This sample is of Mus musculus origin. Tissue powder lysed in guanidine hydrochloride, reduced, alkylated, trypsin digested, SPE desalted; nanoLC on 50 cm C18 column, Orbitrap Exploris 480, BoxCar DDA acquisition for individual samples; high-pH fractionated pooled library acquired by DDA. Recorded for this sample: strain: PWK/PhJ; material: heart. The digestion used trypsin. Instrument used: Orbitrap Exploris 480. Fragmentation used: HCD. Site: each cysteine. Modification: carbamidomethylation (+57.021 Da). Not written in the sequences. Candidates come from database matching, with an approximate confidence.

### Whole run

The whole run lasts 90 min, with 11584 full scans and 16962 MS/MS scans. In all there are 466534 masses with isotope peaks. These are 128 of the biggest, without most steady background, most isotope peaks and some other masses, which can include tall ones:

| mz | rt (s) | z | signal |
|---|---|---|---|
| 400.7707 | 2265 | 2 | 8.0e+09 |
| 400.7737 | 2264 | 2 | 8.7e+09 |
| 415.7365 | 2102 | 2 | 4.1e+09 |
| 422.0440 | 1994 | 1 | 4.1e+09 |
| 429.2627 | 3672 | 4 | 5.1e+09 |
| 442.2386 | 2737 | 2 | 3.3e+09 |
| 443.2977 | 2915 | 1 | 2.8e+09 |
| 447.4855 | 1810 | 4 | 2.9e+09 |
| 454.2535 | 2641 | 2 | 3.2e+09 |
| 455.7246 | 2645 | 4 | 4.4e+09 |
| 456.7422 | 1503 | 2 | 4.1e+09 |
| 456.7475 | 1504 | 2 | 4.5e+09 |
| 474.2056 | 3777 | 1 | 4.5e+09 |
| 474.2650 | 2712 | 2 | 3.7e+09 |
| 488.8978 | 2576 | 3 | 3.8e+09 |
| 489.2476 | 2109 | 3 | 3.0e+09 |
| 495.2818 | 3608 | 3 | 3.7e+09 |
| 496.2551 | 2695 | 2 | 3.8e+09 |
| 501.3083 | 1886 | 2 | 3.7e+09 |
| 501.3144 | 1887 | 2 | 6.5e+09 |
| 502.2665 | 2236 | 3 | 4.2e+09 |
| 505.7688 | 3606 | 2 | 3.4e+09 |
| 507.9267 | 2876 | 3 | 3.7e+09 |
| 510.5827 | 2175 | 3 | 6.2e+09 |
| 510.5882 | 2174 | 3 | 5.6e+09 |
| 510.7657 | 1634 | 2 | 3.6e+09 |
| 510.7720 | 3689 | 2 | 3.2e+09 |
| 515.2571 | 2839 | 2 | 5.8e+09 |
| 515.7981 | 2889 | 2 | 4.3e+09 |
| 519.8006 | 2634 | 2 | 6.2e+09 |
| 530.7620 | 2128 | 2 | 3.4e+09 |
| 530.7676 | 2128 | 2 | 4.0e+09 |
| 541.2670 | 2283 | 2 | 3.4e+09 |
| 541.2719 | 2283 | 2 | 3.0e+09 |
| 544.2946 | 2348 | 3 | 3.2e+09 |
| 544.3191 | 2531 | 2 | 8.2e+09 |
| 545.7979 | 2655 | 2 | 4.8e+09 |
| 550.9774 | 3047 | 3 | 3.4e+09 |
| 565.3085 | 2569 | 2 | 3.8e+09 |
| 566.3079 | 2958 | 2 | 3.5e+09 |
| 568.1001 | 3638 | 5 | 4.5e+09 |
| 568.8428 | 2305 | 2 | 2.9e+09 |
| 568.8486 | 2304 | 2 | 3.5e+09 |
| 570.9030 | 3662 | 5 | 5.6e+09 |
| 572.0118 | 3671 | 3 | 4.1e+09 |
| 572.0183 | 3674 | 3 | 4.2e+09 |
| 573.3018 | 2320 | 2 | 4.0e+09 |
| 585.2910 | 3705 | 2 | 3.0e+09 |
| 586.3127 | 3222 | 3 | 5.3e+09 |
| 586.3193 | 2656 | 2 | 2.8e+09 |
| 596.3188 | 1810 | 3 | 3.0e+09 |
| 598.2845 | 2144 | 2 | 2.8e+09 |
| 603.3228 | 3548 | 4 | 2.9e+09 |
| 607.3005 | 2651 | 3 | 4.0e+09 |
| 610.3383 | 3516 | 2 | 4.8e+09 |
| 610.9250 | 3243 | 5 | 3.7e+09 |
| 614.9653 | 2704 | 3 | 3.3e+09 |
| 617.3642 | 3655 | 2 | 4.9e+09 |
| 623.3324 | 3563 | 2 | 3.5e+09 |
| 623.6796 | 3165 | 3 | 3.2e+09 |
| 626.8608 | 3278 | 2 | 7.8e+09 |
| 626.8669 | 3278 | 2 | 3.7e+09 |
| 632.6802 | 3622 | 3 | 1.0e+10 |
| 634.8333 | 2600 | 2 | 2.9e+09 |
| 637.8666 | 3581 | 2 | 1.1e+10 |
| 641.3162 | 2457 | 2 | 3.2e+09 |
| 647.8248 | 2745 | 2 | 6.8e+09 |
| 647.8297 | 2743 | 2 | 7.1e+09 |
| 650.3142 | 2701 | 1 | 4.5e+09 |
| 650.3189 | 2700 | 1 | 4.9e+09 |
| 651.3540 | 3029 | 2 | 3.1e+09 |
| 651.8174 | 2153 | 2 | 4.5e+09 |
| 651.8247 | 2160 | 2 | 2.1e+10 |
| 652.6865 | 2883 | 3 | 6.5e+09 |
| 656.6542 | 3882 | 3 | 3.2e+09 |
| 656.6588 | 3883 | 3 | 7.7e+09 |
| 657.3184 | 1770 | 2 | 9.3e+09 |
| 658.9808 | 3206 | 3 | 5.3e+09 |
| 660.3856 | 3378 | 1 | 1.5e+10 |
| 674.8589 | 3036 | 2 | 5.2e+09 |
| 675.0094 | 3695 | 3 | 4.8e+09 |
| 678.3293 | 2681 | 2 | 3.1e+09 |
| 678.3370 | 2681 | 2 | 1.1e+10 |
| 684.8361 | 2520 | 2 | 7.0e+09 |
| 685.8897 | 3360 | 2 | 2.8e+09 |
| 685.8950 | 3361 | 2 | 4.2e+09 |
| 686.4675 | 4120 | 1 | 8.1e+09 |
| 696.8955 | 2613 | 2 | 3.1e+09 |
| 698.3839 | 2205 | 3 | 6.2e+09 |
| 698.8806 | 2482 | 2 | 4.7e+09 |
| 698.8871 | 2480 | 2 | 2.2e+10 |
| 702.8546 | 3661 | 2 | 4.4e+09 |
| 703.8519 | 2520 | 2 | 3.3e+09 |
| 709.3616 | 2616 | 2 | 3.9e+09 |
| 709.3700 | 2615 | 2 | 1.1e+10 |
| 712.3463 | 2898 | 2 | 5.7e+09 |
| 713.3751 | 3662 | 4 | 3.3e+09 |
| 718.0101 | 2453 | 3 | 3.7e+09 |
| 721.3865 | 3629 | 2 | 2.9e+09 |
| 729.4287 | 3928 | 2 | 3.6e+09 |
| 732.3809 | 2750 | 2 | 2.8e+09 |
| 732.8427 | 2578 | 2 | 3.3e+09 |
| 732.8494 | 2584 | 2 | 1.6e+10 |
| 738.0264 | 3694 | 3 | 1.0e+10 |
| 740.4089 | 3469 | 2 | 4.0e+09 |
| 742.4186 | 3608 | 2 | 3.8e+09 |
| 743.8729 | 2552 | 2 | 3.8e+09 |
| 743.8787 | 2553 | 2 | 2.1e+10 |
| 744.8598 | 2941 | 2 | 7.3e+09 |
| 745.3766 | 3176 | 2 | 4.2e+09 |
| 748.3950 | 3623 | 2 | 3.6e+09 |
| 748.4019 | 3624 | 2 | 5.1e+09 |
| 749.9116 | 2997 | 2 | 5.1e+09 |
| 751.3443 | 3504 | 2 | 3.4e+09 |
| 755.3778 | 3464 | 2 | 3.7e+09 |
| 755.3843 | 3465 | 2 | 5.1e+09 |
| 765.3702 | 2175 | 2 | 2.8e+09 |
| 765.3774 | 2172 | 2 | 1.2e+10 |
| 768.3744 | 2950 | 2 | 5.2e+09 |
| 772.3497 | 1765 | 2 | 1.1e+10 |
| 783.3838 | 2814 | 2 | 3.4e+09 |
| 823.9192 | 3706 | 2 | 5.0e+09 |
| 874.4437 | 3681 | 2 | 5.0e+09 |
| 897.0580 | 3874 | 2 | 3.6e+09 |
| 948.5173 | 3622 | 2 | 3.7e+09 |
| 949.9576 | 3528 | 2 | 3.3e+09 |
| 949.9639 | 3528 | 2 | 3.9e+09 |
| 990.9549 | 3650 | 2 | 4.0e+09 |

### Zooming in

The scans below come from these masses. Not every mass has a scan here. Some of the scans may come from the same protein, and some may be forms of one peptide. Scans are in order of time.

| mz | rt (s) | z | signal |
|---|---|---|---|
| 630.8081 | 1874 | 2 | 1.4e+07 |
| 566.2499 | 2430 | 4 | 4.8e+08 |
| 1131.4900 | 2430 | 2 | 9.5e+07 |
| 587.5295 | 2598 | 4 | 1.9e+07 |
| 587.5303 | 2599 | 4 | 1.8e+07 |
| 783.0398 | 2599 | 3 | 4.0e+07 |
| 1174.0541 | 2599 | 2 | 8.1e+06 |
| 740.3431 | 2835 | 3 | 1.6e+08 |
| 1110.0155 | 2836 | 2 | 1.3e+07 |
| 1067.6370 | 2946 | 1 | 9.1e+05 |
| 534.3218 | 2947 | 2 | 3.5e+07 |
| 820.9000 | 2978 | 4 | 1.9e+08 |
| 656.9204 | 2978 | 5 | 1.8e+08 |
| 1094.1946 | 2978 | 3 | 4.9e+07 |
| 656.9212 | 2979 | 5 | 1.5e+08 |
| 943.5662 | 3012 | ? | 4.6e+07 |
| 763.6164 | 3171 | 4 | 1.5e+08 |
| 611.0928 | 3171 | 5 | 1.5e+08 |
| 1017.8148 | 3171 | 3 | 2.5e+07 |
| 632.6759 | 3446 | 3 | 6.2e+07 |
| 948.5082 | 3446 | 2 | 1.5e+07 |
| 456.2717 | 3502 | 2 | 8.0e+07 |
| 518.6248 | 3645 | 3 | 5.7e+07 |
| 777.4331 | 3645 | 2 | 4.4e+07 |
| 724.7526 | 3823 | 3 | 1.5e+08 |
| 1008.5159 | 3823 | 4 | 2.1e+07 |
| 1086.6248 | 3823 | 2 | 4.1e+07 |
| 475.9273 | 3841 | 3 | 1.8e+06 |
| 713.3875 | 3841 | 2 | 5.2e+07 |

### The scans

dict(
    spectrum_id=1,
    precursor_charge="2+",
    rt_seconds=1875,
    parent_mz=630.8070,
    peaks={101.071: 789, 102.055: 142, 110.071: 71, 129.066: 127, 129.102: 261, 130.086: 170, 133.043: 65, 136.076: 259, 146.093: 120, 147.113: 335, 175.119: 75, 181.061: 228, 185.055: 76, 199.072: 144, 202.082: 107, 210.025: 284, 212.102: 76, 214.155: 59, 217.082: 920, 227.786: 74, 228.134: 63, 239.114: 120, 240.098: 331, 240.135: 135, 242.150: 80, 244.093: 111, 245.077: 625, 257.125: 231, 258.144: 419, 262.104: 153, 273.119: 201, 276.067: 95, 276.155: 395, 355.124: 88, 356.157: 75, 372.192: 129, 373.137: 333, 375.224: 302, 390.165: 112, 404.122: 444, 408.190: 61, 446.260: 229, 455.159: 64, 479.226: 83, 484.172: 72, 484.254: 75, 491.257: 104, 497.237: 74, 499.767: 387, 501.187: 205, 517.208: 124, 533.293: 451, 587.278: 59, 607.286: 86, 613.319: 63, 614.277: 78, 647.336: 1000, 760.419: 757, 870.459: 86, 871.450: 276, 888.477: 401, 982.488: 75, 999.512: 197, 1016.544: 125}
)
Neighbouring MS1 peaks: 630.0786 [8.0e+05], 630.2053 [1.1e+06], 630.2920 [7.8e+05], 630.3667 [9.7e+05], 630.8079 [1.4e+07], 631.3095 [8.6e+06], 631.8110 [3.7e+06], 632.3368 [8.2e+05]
Identified fragments: 147.113 y1, 276.155 y2, 375.224 y3, 446.260 y4, 533.293 y5, 647.336 y6, 760.419 y7, 888.477 y8, 1016.544 y9, 245.077 b2, 373.137 b3, 614.277 b5, 129.102 y1-H2O, 130.086 y1-NH3, 258.144 y2-H2O, 870.459 y8-H2O, 871.450 y8-NH3, 999.512 y9-NH3, 499.767 y9-H2O++, 355.124 b3-H2O, 484.172 b4-NH3, 217.082 a2, 202.082 int(NS), 214.155 int(QI-CO), 228.134 int(IN), 242.150 int(QI), 257.125 int(QQ), 273.119 int(NSA), 484.254 int(QQIN), 101.071 Imm-Q, 102.055 Imm-E
Sequence: DEQQINSAVEK
Conf.: 99%
Protein: Hydroxysteroid dehydrogenase-like protein 2 (Hsdl2, Q2TPA8)

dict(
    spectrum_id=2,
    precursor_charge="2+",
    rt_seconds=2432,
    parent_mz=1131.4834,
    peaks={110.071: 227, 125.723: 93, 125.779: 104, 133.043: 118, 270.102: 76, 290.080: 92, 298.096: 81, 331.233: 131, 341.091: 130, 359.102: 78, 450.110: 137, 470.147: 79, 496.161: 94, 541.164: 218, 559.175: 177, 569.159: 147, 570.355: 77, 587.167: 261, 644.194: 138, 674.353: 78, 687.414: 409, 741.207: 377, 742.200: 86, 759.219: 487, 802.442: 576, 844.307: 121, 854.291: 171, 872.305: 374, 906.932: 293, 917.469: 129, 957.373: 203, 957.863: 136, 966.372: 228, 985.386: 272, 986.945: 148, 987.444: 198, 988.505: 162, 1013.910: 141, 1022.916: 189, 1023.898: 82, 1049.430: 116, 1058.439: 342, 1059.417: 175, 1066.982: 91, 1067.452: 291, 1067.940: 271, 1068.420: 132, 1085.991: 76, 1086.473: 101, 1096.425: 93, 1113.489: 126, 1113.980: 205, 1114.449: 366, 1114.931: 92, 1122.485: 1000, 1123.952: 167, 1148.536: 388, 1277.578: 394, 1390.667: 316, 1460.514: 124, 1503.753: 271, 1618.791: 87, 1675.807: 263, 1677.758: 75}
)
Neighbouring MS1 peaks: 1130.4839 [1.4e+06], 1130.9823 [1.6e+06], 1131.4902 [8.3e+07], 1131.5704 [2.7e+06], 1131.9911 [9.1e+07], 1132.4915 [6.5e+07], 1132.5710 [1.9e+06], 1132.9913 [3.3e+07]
Identified fragments: 331.233 y3, 687.414 y6, 802.442 y7, 917.469 y8, 988.505 y9, 1148.536 y10, 1277.578 y11, 1390.667 y12, 1503.753 y13, 1618.791 y14, 1675.807 y15, 906.932 y16++, 986.945 y17++, 290.080 b2, 450.110 b3, 587.167 b4, 644.194 b5, 759.219 b6, 872.305 b7, 985.386 b8, 1460.514 b12, 966.372 b16++, 1022.916 b17++, 1058.439 b18++, 569.159 b4-H2O, 741.207 b6-H2O, 854.291 b7-H2O, 1096.425 b9-H2O, 957.373 b16-H2O++, 957.863 b16-NH3++, 1013.910 b17-H2O++, 1049.430 b18-H2O++, 559.175 a4, 844.307 a7, 1122.485 prec-H2O++, 270.102 int(CH-CO), 298.096 int(CH), 470.147 int(CHGD), 110.071 Imm-H, 133.043 Imm-C(cam), 987.444 y17++ 13C
Sequence: ECCHGDLLECADDRAELAK
Conf.: 99%
Protein: Albumin (Alb, P07724)

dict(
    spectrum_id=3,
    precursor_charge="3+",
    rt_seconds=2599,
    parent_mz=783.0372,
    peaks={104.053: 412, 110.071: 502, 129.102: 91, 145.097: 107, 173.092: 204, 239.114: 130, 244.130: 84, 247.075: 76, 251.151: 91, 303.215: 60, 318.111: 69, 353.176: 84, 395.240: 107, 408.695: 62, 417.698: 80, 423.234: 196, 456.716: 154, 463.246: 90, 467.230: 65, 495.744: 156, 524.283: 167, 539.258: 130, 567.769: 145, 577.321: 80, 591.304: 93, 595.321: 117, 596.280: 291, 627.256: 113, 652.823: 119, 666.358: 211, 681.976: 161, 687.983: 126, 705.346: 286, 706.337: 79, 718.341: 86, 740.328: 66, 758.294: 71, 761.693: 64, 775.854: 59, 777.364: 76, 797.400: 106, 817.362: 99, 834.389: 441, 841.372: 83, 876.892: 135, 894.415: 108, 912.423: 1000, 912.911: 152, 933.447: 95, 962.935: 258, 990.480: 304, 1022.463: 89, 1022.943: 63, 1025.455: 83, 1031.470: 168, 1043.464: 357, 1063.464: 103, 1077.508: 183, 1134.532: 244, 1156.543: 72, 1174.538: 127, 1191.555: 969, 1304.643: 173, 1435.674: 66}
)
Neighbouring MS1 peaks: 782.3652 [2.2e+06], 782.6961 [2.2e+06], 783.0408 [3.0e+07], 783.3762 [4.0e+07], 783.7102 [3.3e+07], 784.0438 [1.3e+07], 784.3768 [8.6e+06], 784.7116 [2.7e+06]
Identified fragments: 303.215 y2, 463.246 y3, 591.304 y4, 705.346 y5, 353.176 y5++, 834.389 y6, 417.698 y6++, 933.447 y7, 467.230 y7++, 990.480 y8, 495.744 y8++, 1077.508 y9, 539.258 y9++, 1134.532 y10, 567.769 y10++, 1191.555 y11, 596.280 y11++, 1304.643 y12, 652.823 y12++, 1435.674 y13, 718.341 y13++, 775.854 y14++, 841.372 y15++, 876.892 y16++, 962.935 y18++, 1031.470 y19++, 687.983 y19+++, 173.092 b2, 423.234 b4, 524.283 b5, 595.321 b6, 666.358 b7, 797.400 b8, 912.423 b9, 456.716 b9++, 1043.464 b10, 1156.543 b11, 1022.943 b20++, 129.102 y1-H2O, 817.362 y6-NH3, 408.695 y6-H2O++, 1174.538 y11-NH3, 1022.463 y19-H2O++, 894.415 b9-H2O, 1025.455 b10-H2O, 145.097 a2, 395.240 a4, 777.364 prec-NH3+++, 239.114 int(HT), 244.130 int(TAA), 247.075 int(MD), 251.151 int(IH), 318.111 int(AMD), 104.053 Imm-M, 110.071 Imm-H
Sequence: TAIHTAAMDMLGGSGVENQCRK
Conf.: 99%
Protein: Hydroxysteroid dehydrogenase-like protein 2 (Hsdl2, Q2TPA8)

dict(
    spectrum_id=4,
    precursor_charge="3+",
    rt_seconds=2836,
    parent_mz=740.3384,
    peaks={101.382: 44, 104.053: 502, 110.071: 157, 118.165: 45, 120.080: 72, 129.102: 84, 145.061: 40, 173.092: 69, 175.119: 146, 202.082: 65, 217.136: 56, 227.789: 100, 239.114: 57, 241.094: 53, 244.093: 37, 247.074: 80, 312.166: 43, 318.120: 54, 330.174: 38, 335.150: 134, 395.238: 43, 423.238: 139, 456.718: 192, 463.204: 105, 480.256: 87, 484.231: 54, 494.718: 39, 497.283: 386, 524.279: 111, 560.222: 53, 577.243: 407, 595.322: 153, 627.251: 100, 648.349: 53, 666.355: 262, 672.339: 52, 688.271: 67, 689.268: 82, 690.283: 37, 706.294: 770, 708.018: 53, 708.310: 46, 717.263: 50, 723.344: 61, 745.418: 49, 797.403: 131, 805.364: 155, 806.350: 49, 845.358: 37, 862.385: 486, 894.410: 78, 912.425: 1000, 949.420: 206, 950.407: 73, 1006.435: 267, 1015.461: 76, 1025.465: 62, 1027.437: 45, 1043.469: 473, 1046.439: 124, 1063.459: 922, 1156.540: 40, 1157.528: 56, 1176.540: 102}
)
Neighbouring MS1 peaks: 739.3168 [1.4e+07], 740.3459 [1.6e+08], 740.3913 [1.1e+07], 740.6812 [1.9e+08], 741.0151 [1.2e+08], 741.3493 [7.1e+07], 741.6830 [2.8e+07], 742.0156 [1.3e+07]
Relative to scan 3, this peptide measures about 128.10 Da lighter. The peaks in common include that scan's b5, b6, b7, b8, b9, b9++, b10 and b11. Shifted by that mass: scan 3's y2 to 175.119 (y1 here), y3 to 335.150 (y2 here), y4 to 463.204 (y3 here), y5 to 577.243 (y4 here), y6 to 706.294 (y5 here).
Identified fragments: 175.119 y1, 335.150 y2, 463.204 y3, 577.243 y4, 706.294 y5, 805.364 y6, 862.385 y7, 949.420 y8, 1006.435 y9, 1063.459 y10, 1176.540 y11, 173.092 b2, 423.238 b4, 524.279 b5, 595.322 b6, 666.355 b7, 797.403 b8, 912.425 b9, 456.718 b9++, 1043.469 b10, 1156.540 b11, 318.120 y2-NH3, 560.222 y4-NH3, 688.271 y5-H2O, 689.268 y5-NH3, 845.358 y7-NH3, 494.718 y9-H2O++, 1046.439 y10-NH3, 1015.461 y19-NH3++, 648.349 b7-H2O, 894.410 b9-H2O, 1025.465 b10-H2O, 395.238 a4, 145.061 int(GS), 202.082 int(GGS), 239.114 int(HT), 244.093 int(EN), 247.074 int(MD), 104.053 Imm-M, 110.071 Imm-H
Sequence: TAIHTAAMDMLGGSGVENQCR
Conf.: 99%
Protein: Hydroxysteroid dehydrogenase-like protein 2 (Hsdl2, Q2TPA8)

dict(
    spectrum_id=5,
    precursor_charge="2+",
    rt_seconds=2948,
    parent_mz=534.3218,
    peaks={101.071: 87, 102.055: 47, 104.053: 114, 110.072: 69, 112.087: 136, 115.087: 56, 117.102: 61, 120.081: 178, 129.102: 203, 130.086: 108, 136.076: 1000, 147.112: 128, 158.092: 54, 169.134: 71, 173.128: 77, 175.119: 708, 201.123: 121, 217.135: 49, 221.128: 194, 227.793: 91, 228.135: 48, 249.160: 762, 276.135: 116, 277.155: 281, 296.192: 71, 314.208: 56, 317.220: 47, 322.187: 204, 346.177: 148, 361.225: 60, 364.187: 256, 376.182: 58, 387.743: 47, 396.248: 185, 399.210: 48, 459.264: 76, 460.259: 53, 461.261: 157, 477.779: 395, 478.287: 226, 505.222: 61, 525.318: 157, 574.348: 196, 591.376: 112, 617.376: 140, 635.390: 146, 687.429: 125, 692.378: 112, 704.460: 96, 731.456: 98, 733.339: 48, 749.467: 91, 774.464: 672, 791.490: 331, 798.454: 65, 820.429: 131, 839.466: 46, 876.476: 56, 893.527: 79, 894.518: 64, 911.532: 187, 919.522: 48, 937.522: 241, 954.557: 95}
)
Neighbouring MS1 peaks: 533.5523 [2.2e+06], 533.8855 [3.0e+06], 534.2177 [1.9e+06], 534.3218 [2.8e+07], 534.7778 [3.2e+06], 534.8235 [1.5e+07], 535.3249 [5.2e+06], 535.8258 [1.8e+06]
Identified fragments: 175.119 y1, 478.287 y3, 591.376 y4, 296.192 y4++, 704.460 y5, 791.490 y6, 396.248 y6++, 954.557 y7, 477.779 y7++, 277.155 b2, 364.187 b3, 893.527 b7, 158.092 y1-NH3, 461.261 y3-NH3, 574.348 y4-NH3, 687.429 y5-NH3, 774.464 y6-NH3, 937.522 y7-NH3, 346.177 b3-H2O, 459.264 b4-H2O, 249.160 a2, 525.318 prec-H2O++, 173.128 int(SL-CO), 201.123 int(SL), 314.208 int(SLL), 112.087 Imm-R-NH3, 120.081 Imm-F, 136.076 Imm-Y
Sequence: LYSLLFRR
Conf.: 99%
Protein: Cytochrome b-c1 complex subunit 9 (Uqcr10, Q8R1I1)

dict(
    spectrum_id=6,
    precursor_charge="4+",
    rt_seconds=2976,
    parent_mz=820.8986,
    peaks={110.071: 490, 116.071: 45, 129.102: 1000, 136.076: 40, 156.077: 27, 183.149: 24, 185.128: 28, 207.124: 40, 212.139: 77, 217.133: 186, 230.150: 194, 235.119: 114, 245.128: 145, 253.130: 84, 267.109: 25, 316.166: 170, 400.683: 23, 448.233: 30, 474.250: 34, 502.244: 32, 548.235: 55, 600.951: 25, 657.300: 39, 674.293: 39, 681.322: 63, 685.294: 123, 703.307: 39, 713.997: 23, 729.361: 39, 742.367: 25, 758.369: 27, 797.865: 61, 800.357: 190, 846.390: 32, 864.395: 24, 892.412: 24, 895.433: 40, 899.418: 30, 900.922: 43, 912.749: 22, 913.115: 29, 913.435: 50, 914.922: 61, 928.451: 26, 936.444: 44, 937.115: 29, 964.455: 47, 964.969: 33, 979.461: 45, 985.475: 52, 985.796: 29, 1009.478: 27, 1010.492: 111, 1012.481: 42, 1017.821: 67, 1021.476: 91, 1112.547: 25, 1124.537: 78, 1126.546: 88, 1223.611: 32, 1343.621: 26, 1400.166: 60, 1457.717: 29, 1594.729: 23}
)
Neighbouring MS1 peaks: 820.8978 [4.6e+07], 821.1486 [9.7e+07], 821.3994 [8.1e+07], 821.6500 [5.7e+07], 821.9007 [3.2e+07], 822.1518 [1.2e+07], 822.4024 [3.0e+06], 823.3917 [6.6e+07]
Identified fragments: 116.071 y1, 253.130 y2, 703.307 y6, 800.357 y7, 400.683 y7++, 913.435 y8, 1010.492 y9, 1124.537 y10, 1223.611 y11, 1457.717 y13, 729.361 y13++, 928.451 y16++, 912.749 y24+++, 936.444 y25+++, 985.475 y26+++, 1017.821 y27+++, 230.150 b2, 235.119 y2-H2O, 685.294 y6-H2O, 895.433 y8-H2O, 1343.621 y12-NH3, 846.390 y15-NH3++, 212.139 b2-H2O, 316.166 int(PFA), 448.233 int(NPHV), 502.244 int(PFAW), 548.235 int(PTGYE), 674.293 int(PFAWGD), 110.071 Imm-H, 136.076 Imm-Y
Sequence: TKPFAWGDGNHTLFHNPHVNPLPTGYEHP
Conf.: 99%
Protein: Cytochrome c oxidase subunit 6A2, mitochondrial (Cox6a2, P43023)

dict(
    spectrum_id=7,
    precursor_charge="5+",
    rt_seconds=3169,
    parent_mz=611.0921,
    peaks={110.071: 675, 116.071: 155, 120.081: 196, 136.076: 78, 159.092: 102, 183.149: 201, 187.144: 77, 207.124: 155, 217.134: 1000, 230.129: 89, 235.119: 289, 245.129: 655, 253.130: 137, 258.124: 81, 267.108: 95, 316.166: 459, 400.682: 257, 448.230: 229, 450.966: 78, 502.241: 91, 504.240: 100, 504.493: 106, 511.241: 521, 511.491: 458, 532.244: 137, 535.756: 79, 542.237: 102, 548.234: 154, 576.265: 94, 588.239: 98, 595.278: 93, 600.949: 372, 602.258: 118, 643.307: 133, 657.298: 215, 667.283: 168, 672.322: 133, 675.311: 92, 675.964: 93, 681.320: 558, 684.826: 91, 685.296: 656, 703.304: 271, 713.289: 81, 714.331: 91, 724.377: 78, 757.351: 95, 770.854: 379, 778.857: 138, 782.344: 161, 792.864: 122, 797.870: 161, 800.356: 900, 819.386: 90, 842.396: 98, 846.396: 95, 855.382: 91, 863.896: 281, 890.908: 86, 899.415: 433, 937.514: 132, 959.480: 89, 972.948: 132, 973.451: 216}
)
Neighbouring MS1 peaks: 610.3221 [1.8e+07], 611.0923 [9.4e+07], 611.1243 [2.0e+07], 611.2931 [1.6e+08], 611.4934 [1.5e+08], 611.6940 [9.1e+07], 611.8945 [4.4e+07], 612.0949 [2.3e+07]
Against scan 6, the neutral mass is about 229.14 Da lighter. Shared peaks include that scan's y1, y2, y6, y7 and y7++.
Identified fragments: 116.071 y1, 253.130 y2, 602.258 y5, 703.304 y6, 800.356 y7, 400.682 y7++, 245.129 b2, 316.166 b3, 502.241 b4, 542.237 b10++, 672.322 b12++, 797.870 b14++, 532.244 b14+++, 846.396 b15++, 643.307 b17+++, 681.320 b18+++, 235.119 y2-H2O, 685.296 y6-H2O, 782.344 y7-H2O, 217.134 a2, 230.129 int(AW-CO), 258.124 int(AW), 267.108 int(EH), 448.230 int(NPHV), 548.234 int(PTGYE), 110.071 Imm-H, 120.081 Imm-F, 136.076 Imm-Y, 159.092 Imm-W
Sequence: PFAWGDGNHTLFHNPHVNPLPTGYEHP
Conf.: 99%
Protein: Cytochrome c oxidase subunit 6A2, mitochondrial (Cox6a2, P43023)

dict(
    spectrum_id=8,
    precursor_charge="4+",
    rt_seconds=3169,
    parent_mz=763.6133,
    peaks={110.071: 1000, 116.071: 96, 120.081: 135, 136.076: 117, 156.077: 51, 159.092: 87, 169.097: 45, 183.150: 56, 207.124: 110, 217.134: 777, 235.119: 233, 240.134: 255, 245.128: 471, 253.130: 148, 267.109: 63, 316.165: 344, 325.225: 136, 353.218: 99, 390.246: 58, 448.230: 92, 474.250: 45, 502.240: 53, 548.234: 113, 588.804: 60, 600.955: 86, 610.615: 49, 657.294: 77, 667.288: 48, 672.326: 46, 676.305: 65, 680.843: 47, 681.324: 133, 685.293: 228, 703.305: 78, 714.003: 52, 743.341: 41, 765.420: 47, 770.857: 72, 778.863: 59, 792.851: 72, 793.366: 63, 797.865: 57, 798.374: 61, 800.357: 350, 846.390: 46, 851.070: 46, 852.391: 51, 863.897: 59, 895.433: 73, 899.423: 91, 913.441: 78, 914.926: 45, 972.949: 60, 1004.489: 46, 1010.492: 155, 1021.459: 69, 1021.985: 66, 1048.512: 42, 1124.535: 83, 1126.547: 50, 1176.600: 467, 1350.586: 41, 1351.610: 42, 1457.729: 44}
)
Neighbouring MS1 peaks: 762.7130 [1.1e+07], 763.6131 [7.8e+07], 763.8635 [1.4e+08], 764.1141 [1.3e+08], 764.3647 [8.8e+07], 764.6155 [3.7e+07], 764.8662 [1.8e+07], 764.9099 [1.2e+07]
The same neutral mass as scan 7, in a different charge state and at about the same time. The peaks in common include scan 7's b4, b14++, b15++, b18+++, y1, y2, y6 and y7.
Identified fragments: 116.071 y1, 253.130 y2, 703.305 y6, 800.357 y7, 913.441 y8, 1010.492 y9, 1124.535 y10, 680.843 y12++, 1457.729 y13, 245.128 b2, 316.165 b3, 502.240 b4, 797.865 b14++, 846.390 b15++, 914.926 b16++, 1021.459 b18++, 681.324 b18+++, 1126.547 b20++, 235.119 y2-H2O, 685.293 y6-H2O, 895.433 y8-H2O, 672.326 y12-NH3++, 217.134 a2, 474.250 a4, 267.109 int(EH), 448.230 int(NPHV), 548.234 int(PTGYE), 110.071 Imm-H, 120.081 Imm-F, 136.076 Imm-Y, 159.092 Imm-W, 798.374 b14++ 13C
Sequence: PFAWGDGNHTLFHNPHVNPLPTGYEHP
Conf.: 99%
Protein: Cytochrome c oxidase subunit 6A2, mitochondrial (Cox6a2, P43023)

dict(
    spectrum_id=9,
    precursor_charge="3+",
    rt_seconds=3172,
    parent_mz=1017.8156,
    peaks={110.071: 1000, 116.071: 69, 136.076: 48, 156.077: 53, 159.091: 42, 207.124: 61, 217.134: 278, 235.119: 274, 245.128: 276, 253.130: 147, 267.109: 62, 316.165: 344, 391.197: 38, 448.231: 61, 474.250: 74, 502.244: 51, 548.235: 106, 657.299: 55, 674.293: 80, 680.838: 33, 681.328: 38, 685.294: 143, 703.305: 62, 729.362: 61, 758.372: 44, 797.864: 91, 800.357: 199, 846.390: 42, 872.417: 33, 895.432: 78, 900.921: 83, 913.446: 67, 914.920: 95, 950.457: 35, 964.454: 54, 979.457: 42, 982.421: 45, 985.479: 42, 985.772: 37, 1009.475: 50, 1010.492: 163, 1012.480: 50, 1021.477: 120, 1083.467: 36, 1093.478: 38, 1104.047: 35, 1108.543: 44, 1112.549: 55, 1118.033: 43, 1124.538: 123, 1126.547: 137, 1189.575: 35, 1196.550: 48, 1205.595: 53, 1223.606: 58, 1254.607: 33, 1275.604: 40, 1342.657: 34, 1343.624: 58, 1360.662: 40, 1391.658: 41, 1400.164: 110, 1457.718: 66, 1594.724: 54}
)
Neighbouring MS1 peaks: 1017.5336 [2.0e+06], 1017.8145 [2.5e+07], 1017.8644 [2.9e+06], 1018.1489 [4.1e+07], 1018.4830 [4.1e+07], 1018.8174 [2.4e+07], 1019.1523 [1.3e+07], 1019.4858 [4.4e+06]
The same neutral mass as scan 7, at another charge and at about the same time. The peaks in common include that scan's b3, b4, b14++, b15++, y1, y2, y6 and y7.
Identified fragments: 116.071 y1, 253.130 y2, 703.305 y6, 800.357 y7, 913.446 y8, 1010.492 y9, 1124.538 y10, 1223.606 y11, 1360.662 y12, 680.838 y12++, 1457.718 y13, 729.362 y13++, 1104.047 y19++, 1189.575 y21++, 1275.604 y23++, 245.128 b2, 316.165 b3, 502.244 b4, 674.293 b6, 982.421 b9, 1083.467 b10, 1196.550 b11, 1343.624 b12, 1594.724 b14, 797.864 b14++, 846.390 b15++, 914.920 b16++, 964.454 b17++, 1021.477 b18++, 1126.547 b20++, 1400.164 b25++, 235.119 y2-H2O, 685.294 y6-H2O, 895.432 y8-H2O, 1205.595 y11-H2O, 1342.657 y12-H2O, 1118.033 b20-NH3++, 217.134 a2, 474.250 a4, 267.109 int(EH), 448.231 int(NPHV), 548.235 int(PTGYE), 110.071 Imm-H, 136.076 Imm-Y, 159.091 Imm-W
Sequence: PFAWGDGNHTLFHNPHVNPLPTGYEHP
Conf.: 99%
Protein: Cytochrome c oxidase subunit 6A2, mitochondrial (Cox6a2, P43023)

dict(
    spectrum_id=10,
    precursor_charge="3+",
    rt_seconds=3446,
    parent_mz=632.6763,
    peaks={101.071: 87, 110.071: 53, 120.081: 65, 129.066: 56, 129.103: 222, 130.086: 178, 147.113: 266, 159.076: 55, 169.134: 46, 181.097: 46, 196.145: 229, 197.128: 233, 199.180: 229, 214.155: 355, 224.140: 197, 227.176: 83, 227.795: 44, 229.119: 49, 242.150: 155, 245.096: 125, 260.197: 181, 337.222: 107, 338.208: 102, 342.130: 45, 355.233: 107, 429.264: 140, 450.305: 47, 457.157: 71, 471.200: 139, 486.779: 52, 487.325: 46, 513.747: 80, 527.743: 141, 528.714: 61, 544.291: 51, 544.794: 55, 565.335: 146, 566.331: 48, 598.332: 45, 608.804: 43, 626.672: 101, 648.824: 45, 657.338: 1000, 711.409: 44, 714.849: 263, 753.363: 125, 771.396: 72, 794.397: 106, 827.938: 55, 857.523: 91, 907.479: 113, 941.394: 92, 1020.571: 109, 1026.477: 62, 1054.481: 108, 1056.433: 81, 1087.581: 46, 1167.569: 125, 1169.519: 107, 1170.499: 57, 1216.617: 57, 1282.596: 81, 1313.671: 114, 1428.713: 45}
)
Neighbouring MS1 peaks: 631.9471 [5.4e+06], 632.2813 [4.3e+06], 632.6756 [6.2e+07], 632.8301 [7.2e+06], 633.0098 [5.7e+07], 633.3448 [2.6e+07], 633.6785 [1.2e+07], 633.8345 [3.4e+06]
Identified fragments: 147.113 y1, 260.197 y2, 487.325 y4, 857.523 y7, 429.264 y7++, 486.779 y8++, 1087.581 y9, 544.291 y9++, 1216.617 y10, 1313.671 y11, 657.338 y11++, 714.849 y12++, 771.396 y13++, 827.938 y14++, 242.150 b2, 355.233 b3, 129.103 y1-H2O, 130.086 y1-NH3, 648.824 y11-NH3++, 224.140 b2-H2O, 337.222 b3-H2O, 338.208 b3-NH3, 450.305 b4-H2O, 565.335 b5-H2O, 753.363 b13-H2O++, 101.071 a1, 214.155 a2, 626.672 prec-H2O+++, 199.180 int(LL-CO), 227.176 int(LL), 229.119 int(ID), 342.130 int(DPE), 457.157 int(DPED), 544.794 y9++ 13C
Sequence: QLLIDPEDDVRDNILK
Conf.: 99%
Protein: Cadherin-2 (Cdh2, P15116) (or a close relative)

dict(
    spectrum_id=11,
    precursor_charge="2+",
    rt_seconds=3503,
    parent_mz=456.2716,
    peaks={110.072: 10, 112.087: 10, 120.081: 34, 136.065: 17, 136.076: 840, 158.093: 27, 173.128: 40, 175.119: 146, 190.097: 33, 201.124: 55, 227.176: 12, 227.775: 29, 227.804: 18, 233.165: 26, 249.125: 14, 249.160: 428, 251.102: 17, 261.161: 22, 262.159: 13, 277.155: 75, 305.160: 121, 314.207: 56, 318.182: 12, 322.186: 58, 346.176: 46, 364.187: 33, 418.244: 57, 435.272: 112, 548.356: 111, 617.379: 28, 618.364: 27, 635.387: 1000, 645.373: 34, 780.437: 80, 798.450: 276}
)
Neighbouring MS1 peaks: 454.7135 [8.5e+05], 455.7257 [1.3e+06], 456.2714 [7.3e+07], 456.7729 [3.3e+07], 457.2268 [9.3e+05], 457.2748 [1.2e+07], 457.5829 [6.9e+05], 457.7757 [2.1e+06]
Against scan 5, the neutral mass is about 156.10 Da lighter. Recurring here: scan 5's b2, b3 and y1. Moved by the same mass: scan 5's y3 to 322.186 (y2 here), y4 to 435.272 (y3 here), y5 to 548.356 (y4 here), y6 to 635.387 (y5 here), y7 to 798.450 (y6 here).
Identified fragments: 175.119 y1, 322.186 y2, 435.272 y3, 548.356 y4, 635.387 y5, 798.450 y6, 277.155 b2, 364.187 b3, 158.093 y1-NH3, 305.160 y2-NH3, 418.244 y3-NH3, 617.379 y5-H2O, 618.364 y5-NH3, 780.437 y6-H2O, 346.176 b3-H2O, 249.160 a2, 173.128 int(SL-CO), 201.124 int(SL), 227.176 int(LL), 233.165 int(LF-CO), 251.102 int(YS), 261.161 int(LF), 314.207 int(SLL), 112.087 Imm-R-NH3, 120.081 Imm-F, 136.076 Imm-Y
Sequence: LYSLLFR
Conf.: 99%
Protein: Cytochrome b-c1 complex subunit 9 (Uqcr10, Q8R1I1)

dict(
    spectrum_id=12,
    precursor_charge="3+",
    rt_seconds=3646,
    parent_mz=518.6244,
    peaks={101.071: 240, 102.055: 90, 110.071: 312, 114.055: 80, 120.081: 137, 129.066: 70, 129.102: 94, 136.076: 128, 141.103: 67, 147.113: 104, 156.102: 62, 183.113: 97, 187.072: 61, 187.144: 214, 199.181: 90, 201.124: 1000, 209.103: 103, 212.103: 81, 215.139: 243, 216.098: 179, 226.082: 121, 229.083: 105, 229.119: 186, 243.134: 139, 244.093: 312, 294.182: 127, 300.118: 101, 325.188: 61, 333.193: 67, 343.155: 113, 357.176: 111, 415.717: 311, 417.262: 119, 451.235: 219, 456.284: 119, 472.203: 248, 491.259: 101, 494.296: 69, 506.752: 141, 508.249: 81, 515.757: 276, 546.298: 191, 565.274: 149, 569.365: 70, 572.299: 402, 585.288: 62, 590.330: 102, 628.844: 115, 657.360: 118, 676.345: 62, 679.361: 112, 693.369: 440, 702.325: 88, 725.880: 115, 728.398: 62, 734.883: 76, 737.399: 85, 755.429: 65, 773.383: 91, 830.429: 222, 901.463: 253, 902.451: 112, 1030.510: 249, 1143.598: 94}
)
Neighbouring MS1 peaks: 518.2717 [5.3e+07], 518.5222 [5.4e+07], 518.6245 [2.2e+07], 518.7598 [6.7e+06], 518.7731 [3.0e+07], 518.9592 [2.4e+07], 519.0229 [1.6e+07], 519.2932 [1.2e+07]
Identified fragments: 147.113 y1, 294.182 y2, 494.296 y4, 657.360 y5, 728.398 y6, 456.284 b4, 569.365 b5, 755.429 b7, 129.102 y1-H2O, 325.188 b3-H2O, 120.081 Imm-F, 136.076 Imm-Y
Sequence: KVDIIADAAYSIFK
Conf.: 90%
Protein: Hydroxysteroid dehydrogenase-like protein 2 (Hsdl2, Q2TPA8)
Probably mixed in: DLNELQTLIEAHFENRK (4+), giving 229.119 b2, 472.203 b4, 546.298 y4, 585.288 b5, 693.369 y5, 830.429 y6, 901.463 y7, 1030.510 y8, 1143.598 y9

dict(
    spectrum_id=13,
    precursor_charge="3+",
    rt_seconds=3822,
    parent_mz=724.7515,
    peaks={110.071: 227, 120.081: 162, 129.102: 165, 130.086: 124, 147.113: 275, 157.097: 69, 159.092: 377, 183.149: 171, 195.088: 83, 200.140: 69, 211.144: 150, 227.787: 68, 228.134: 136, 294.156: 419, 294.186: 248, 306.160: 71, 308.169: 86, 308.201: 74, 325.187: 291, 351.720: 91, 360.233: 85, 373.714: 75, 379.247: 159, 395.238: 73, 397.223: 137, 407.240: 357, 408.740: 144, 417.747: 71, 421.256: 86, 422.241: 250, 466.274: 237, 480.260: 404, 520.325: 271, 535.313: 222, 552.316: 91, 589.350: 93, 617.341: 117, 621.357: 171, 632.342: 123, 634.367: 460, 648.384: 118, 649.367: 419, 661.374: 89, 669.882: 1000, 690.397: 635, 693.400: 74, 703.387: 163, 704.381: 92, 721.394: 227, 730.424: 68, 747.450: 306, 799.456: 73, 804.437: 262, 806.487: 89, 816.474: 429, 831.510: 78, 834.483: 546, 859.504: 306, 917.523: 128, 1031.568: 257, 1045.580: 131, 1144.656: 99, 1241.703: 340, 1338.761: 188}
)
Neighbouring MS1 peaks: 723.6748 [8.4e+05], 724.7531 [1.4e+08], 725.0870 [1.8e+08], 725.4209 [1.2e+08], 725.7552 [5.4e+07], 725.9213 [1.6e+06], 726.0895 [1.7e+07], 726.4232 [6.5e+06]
Identified fragments: 147.113 y1, 480.260 y3, 690.397 y5, 804.437 y6, 917.523 y7, 1031.568 y8, 1144.656 y9, 1241.703 y10, 621.357 y10++, 1338.761 y11, 669.882 y11++, 157.097 b2, 294.156 b3, 407.240 b4, 520.325 b5, 634.367 b6, 747.450 b7, 834.483 b8, 417.747 b8++, 466.274 b9++, 130.086 y1-NH3, 661.374 y11-NH3++, 617.341 b6-NH3, 730.424 b7-NH3, 816.474 b8-H2O, 408.740 b8-H2O++, 129.102 a2, 379.247 a4, 806.487 a8, 183.149 int(PL-CO), 195.088 int(GH), 200.140 int(LN-CO), 211.144 int(PL), 228.134 int(LN), 325.187 int(PLN), 397.223 int(PLW), 421.256 int(GHIL), 422.241 int(PPLN), 552.316 int(PLNLN), 649.367 int(PPLNLN), 110.071 Imm-H, 120.081 Imm-F, 159.092 Imm-W
Sequence: VGHILNLSPPLNLNPLWFK
Conf.: 99%
Protein: Hydroxysteroid dehydrogenase-like protein 2 (Hsdl2, Q2TPA8)

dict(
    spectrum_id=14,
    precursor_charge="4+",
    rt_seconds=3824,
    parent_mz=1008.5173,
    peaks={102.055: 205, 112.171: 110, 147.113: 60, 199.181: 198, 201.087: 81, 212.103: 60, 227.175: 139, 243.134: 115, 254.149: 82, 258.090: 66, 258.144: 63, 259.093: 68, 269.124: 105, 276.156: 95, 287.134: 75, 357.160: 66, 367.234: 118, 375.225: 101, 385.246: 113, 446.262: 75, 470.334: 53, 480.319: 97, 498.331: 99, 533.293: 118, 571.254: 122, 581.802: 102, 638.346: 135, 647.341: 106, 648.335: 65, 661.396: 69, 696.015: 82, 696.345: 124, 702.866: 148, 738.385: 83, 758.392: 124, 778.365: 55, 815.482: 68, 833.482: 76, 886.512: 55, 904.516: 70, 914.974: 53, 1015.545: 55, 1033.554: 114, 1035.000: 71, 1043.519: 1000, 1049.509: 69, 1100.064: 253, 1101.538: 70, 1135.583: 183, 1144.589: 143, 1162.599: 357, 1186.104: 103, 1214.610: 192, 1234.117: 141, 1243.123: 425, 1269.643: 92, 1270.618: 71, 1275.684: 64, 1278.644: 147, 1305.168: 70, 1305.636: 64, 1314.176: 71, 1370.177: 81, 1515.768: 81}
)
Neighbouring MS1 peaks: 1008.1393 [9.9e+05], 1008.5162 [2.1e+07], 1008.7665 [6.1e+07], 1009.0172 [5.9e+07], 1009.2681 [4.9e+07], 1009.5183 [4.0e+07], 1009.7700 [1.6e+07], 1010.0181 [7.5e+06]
Against scan 1, the neutral mass is about 2770.44 Da heavier. Shared peaks include that scan's y1, y2, y3, y4, y5 and y6.
Identified fragments: 147.113 y1, 276.156 y2, 375.225 y3, 446.262 y4, 533.293 y5, 647.341 y6, 1515.768 y13, 758.392 y13++, 914.974 y16++, 1043.519 y18++, 696.015 y18+++, 1100.064 y19++, 1135.583 y20++, 1186.104 y21++, 1214.610 y22++, 1243.123 y23++, 1278.644 y24++, 1314.176 y25++, 227.175 b2, 385.246 b4, 498.331 b5, 661.396 b6, 833.482 b8, 904.516 b9, 1033.554 b10, 1162.599 b11, 1275.684 b12, 258.144 y2-H2O, 1035.000 y18-NH3++, 1234.117 y23-H2O++, 1269.643 y24-H2O++, 1305.168 y25-H2O++, 1305.636 y25-NH3++, 1370.177 y26-NH3++, 367.234 b4-H2O, 480.319 b5-H2O, 815.482 b8-H2O, 886.512 b9-H2O, 1015.545 b10-H2O, 1144.589 b11-H2O, 199.181 a2, 470.334 a5, 201.087 int(AE), 243.134 int(EI), 258.090 int(PC), 259.093 int(EE), 287.134 int(AGGT), 357.160 int(PCV), 571.254 int(PCVVD), 102.055 Imm-E, 696.345 y18+++ 13C
Sequence: LLGTIYTAAEEIEAAGGTALPCVVDVRDEQQINSAVEK
Conf.: 99%
Protein: Hydroxysteroid dehydrogenase-like protein 2 (Hsdl2, Q2TPA8)

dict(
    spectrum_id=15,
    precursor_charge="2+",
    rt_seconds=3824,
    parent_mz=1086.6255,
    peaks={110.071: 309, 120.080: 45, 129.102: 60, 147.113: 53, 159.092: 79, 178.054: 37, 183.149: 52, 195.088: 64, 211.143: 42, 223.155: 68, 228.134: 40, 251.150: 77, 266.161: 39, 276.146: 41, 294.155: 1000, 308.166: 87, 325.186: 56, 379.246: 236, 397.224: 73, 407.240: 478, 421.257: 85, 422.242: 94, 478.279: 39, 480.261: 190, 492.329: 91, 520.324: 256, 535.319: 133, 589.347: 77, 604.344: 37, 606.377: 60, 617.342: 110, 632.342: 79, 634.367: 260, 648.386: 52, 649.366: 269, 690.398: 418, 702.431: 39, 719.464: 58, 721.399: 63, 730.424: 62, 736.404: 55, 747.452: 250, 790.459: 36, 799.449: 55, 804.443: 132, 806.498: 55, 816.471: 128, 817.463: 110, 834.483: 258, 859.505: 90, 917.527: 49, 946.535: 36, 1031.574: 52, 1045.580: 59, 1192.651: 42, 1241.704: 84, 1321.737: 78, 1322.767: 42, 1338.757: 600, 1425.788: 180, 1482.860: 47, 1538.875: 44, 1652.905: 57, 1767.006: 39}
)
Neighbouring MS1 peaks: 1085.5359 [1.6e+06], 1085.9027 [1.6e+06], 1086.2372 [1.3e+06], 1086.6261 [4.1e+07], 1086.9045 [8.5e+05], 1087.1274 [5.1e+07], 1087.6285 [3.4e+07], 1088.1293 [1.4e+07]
The same neutral mass as scan 13, at another charge and at about the same time. Recurring here: that scan's y1, y3, y5, y6, y7, y8, y10 and y11.
Identified fragments: 147.113 y1, 480.261 y3, 690.398 y5, 804.443 y6, 917.527 y7, 1031.574 y8, 1241.704 y10, 1338.757 y11, 1425.788 y12, 1538.875 y13, 1652.905 y14, 294.155 b3, 407.240 b4, 520.324 b5, 634.367 b6, 747.452 b7, 834.483 b8, 790.459 b15++, 1321.737 y11-NH3, 276.146 b3-H2O, 617.342 b6-NH3, 730.424 b7-NH3, 816.471 b8-H2O, 817.463 b8-NH3, 129.102 a2, 266.161 a3, 379.246 a4, 492.329 a5, 606.377 a6, 183.149 int(PL-CO), 195.088 int(GH), 211.143 int(PL), 223.155 int(HI-CO), 228.134 int(LN), 251.150 int(HI), 325.186 int(PLN), 397.224 int(PLW), 421.257 int(GHIL), 422.242 int(PPLN), 478.279 int(HILN), 649.366 int(PPLNLN), 110.071 Imm-H, 120.080 Imm-F, 159.092 Imm-W
Sequence: VGHILNLSPPLNLNPLWFK
Conf.: 99%
Protein: Hydroxysteroid dehydrogenase-like protein 2 (Hsdl2, Q2TPA8)

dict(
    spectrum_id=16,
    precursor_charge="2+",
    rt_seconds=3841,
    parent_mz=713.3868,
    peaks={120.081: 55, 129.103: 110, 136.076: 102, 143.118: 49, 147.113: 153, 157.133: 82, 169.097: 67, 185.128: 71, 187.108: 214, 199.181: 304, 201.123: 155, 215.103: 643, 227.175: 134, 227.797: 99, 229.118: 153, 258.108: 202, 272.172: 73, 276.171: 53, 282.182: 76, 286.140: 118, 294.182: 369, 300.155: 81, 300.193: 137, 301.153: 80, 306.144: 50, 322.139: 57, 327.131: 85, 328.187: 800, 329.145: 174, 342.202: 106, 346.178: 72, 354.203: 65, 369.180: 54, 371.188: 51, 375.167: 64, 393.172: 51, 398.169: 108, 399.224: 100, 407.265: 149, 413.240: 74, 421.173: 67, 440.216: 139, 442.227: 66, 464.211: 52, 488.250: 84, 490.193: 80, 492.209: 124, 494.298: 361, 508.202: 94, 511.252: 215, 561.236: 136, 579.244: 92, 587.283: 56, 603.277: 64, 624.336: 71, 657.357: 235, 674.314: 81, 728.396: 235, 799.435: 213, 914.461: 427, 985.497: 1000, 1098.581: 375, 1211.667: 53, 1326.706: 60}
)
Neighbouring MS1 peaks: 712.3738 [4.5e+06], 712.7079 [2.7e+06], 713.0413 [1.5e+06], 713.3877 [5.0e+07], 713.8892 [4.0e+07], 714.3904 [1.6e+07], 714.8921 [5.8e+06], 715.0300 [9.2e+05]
Compared with scan 12, this peptide measures about 128.09 Da lighter. Recurring here: that scan's y1, y2, y4, y5 and y6. Shifted by that mass: that scan's b4 to 328.187 (b3 here).
Identified fragments: 147.113 y1, 294.182 y2, 407.265 y3, 494.298 y4, 657.357 y5, 728.396 y6, 799.435 y7, 914.461 y8, 985.497 y9, 1098.581 y10, 1211.667 y11, 1326.706 y12, 215.103 b2, 328.187 b3, 129.103 y1-H2O, 276.171 y2-H2O, 187.108 a2, 300.193 a3, 157.133 int(IA-CO), 185.128 int(IA), 199.181 int(II-CO), 201.123 int(SI), 227.175 int(II), 229.118 int(DI), 258.108 int(ADA), 300.155 int(IAD), 306.144 int(AAY), 322.139 int(AYS), 329.145 int(ADAA), 342.202 int(DII), 413.240 int(DIIA), 421.173 int(DAAY), 511.252 int(YSIF), 120.081 Imm-F, 136.076 Imm-Y
Sequence: VDIIADAAYSIFK
Conf.: 99%
Protein: Hydroxysteroid dehydrogenase-like protein 2 (Hsdl2, Q2TPA8)

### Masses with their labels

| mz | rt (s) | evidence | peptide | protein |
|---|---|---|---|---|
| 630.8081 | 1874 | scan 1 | DEQQINSAVEK | Hsdl2 |
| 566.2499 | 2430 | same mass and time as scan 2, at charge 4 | ECCHGDLLECADDRAELAK | Alb |
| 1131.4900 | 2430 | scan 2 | ECCHGDLLECADDRAELAK | Alb |
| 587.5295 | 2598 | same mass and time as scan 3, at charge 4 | TAIHTAAMDMLGGSGVENQCRK | Hsdl2 |
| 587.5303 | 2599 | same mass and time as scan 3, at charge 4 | TAIHTAAMDMLGGSGVENQCRK | Hsdl2 |
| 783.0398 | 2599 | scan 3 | TAIHTAAMDMLGGSGVENQCRK | Hsdl2 |
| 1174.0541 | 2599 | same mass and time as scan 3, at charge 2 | TAIHTAAMDMLGGSGVENQCRK | Hsdl2 |
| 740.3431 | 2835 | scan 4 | TAIHTAAMDMLGGSGVENQCR | Hsdl2 |
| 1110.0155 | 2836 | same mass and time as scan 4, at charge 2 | TAIHTAAMDMLGGSGVENQCR | Hsdl2 |
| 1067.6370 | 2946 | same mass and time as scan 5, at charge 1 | LYSLLFRR | Uqcr10 |
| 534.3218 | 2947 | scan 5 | LYSLLFRR | Uqcr10 |
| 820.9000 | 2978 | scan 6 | TKPFAWGDGNHTLFHNPHVNPLPTGYEHP | Cox6a2 |
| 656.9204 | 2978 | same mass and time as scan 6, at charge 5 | TKPFAWGDGNHTLFHNPHVNPLPTGYEHP | Cox6a2 |
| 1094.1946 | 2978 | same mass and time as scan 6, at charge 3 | TKPFAWGDGNHTLFHNPHVNPLPTGYEHP | Cox6a2 |
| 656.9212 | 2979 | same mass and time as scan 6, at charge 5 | TKPFAWGDGNHTLFHNPHVNPLPTGYEHP | Cox6a2 |
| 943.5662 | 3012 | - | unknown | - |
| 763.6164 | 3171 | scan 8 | PFAWGDGNHTLFHNPHVNPLPTGYEHP | Cox6a2 |
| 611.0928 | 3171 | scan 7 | PFAWGDGNHTLFHNPHVNPLPTGYEHP | Cox6a2 |
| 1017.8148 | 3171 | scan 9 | PFAWGDGNHTLFHNPHVNPLPTGYEHP | Cox6a2 |
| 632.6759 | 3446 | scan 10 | QLLIDPEDDVRDNILK | Cdh2 (or a close relative) |
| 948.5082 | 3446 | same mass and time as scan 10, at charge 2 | QLLIDPEDDVRDNILK | Cdh2 (or a close relative) |
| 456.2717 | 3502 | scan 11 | LYSLLFR | Uqcr10 |
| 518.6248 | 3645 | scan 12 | KVDIIADAAYSIFK | Hsdl2 |
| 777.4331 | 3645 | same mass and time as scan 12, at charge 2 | KVDIIADAAYSIFK | Hsdl2 |
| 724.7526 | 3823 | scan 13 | VGHILNLSPPLNLNPLWFK | Hsdl2 |
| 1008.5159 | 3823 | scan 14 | LLGTIYTAAEEIEAAGGTALPCVVDVRDEQQINSAVEK | Hsdl2 |
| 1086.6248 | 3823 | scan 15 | VGHILNLSPPLNLNPLWFK | Hsdl2 |
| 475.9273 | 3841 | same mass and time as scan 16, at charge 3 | VDIIADAAYSIFK | Hsdl2 |
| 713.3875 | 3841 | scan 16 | VDIIADAAYSIFK | Hsdl2 |

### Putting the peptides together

- Scans 1, 3, 4, 12, 13, 14, 15 and 16: 7 peptides of Hydroxysteroid dehydrogenase-like protein 2 (Hsdl2, Q2TPA8). These scans cover residues 50-87, 145-163 and 199-233 of its 490 residues.
- Scans 5 and 11: 2 peptides of Cytochrome b-c1 complex subunit 9 (Uqcr10, Q8R1I1). These scans cover residues 10-17 of its 64 residues.
- Scans 6, 7, 8 and 9: 2 peptides of Cytochrome c oxidase subunit 6A2, mitochondrial (Cox6a2, P43023). These scans cover residues 69-97 of its 97 residues.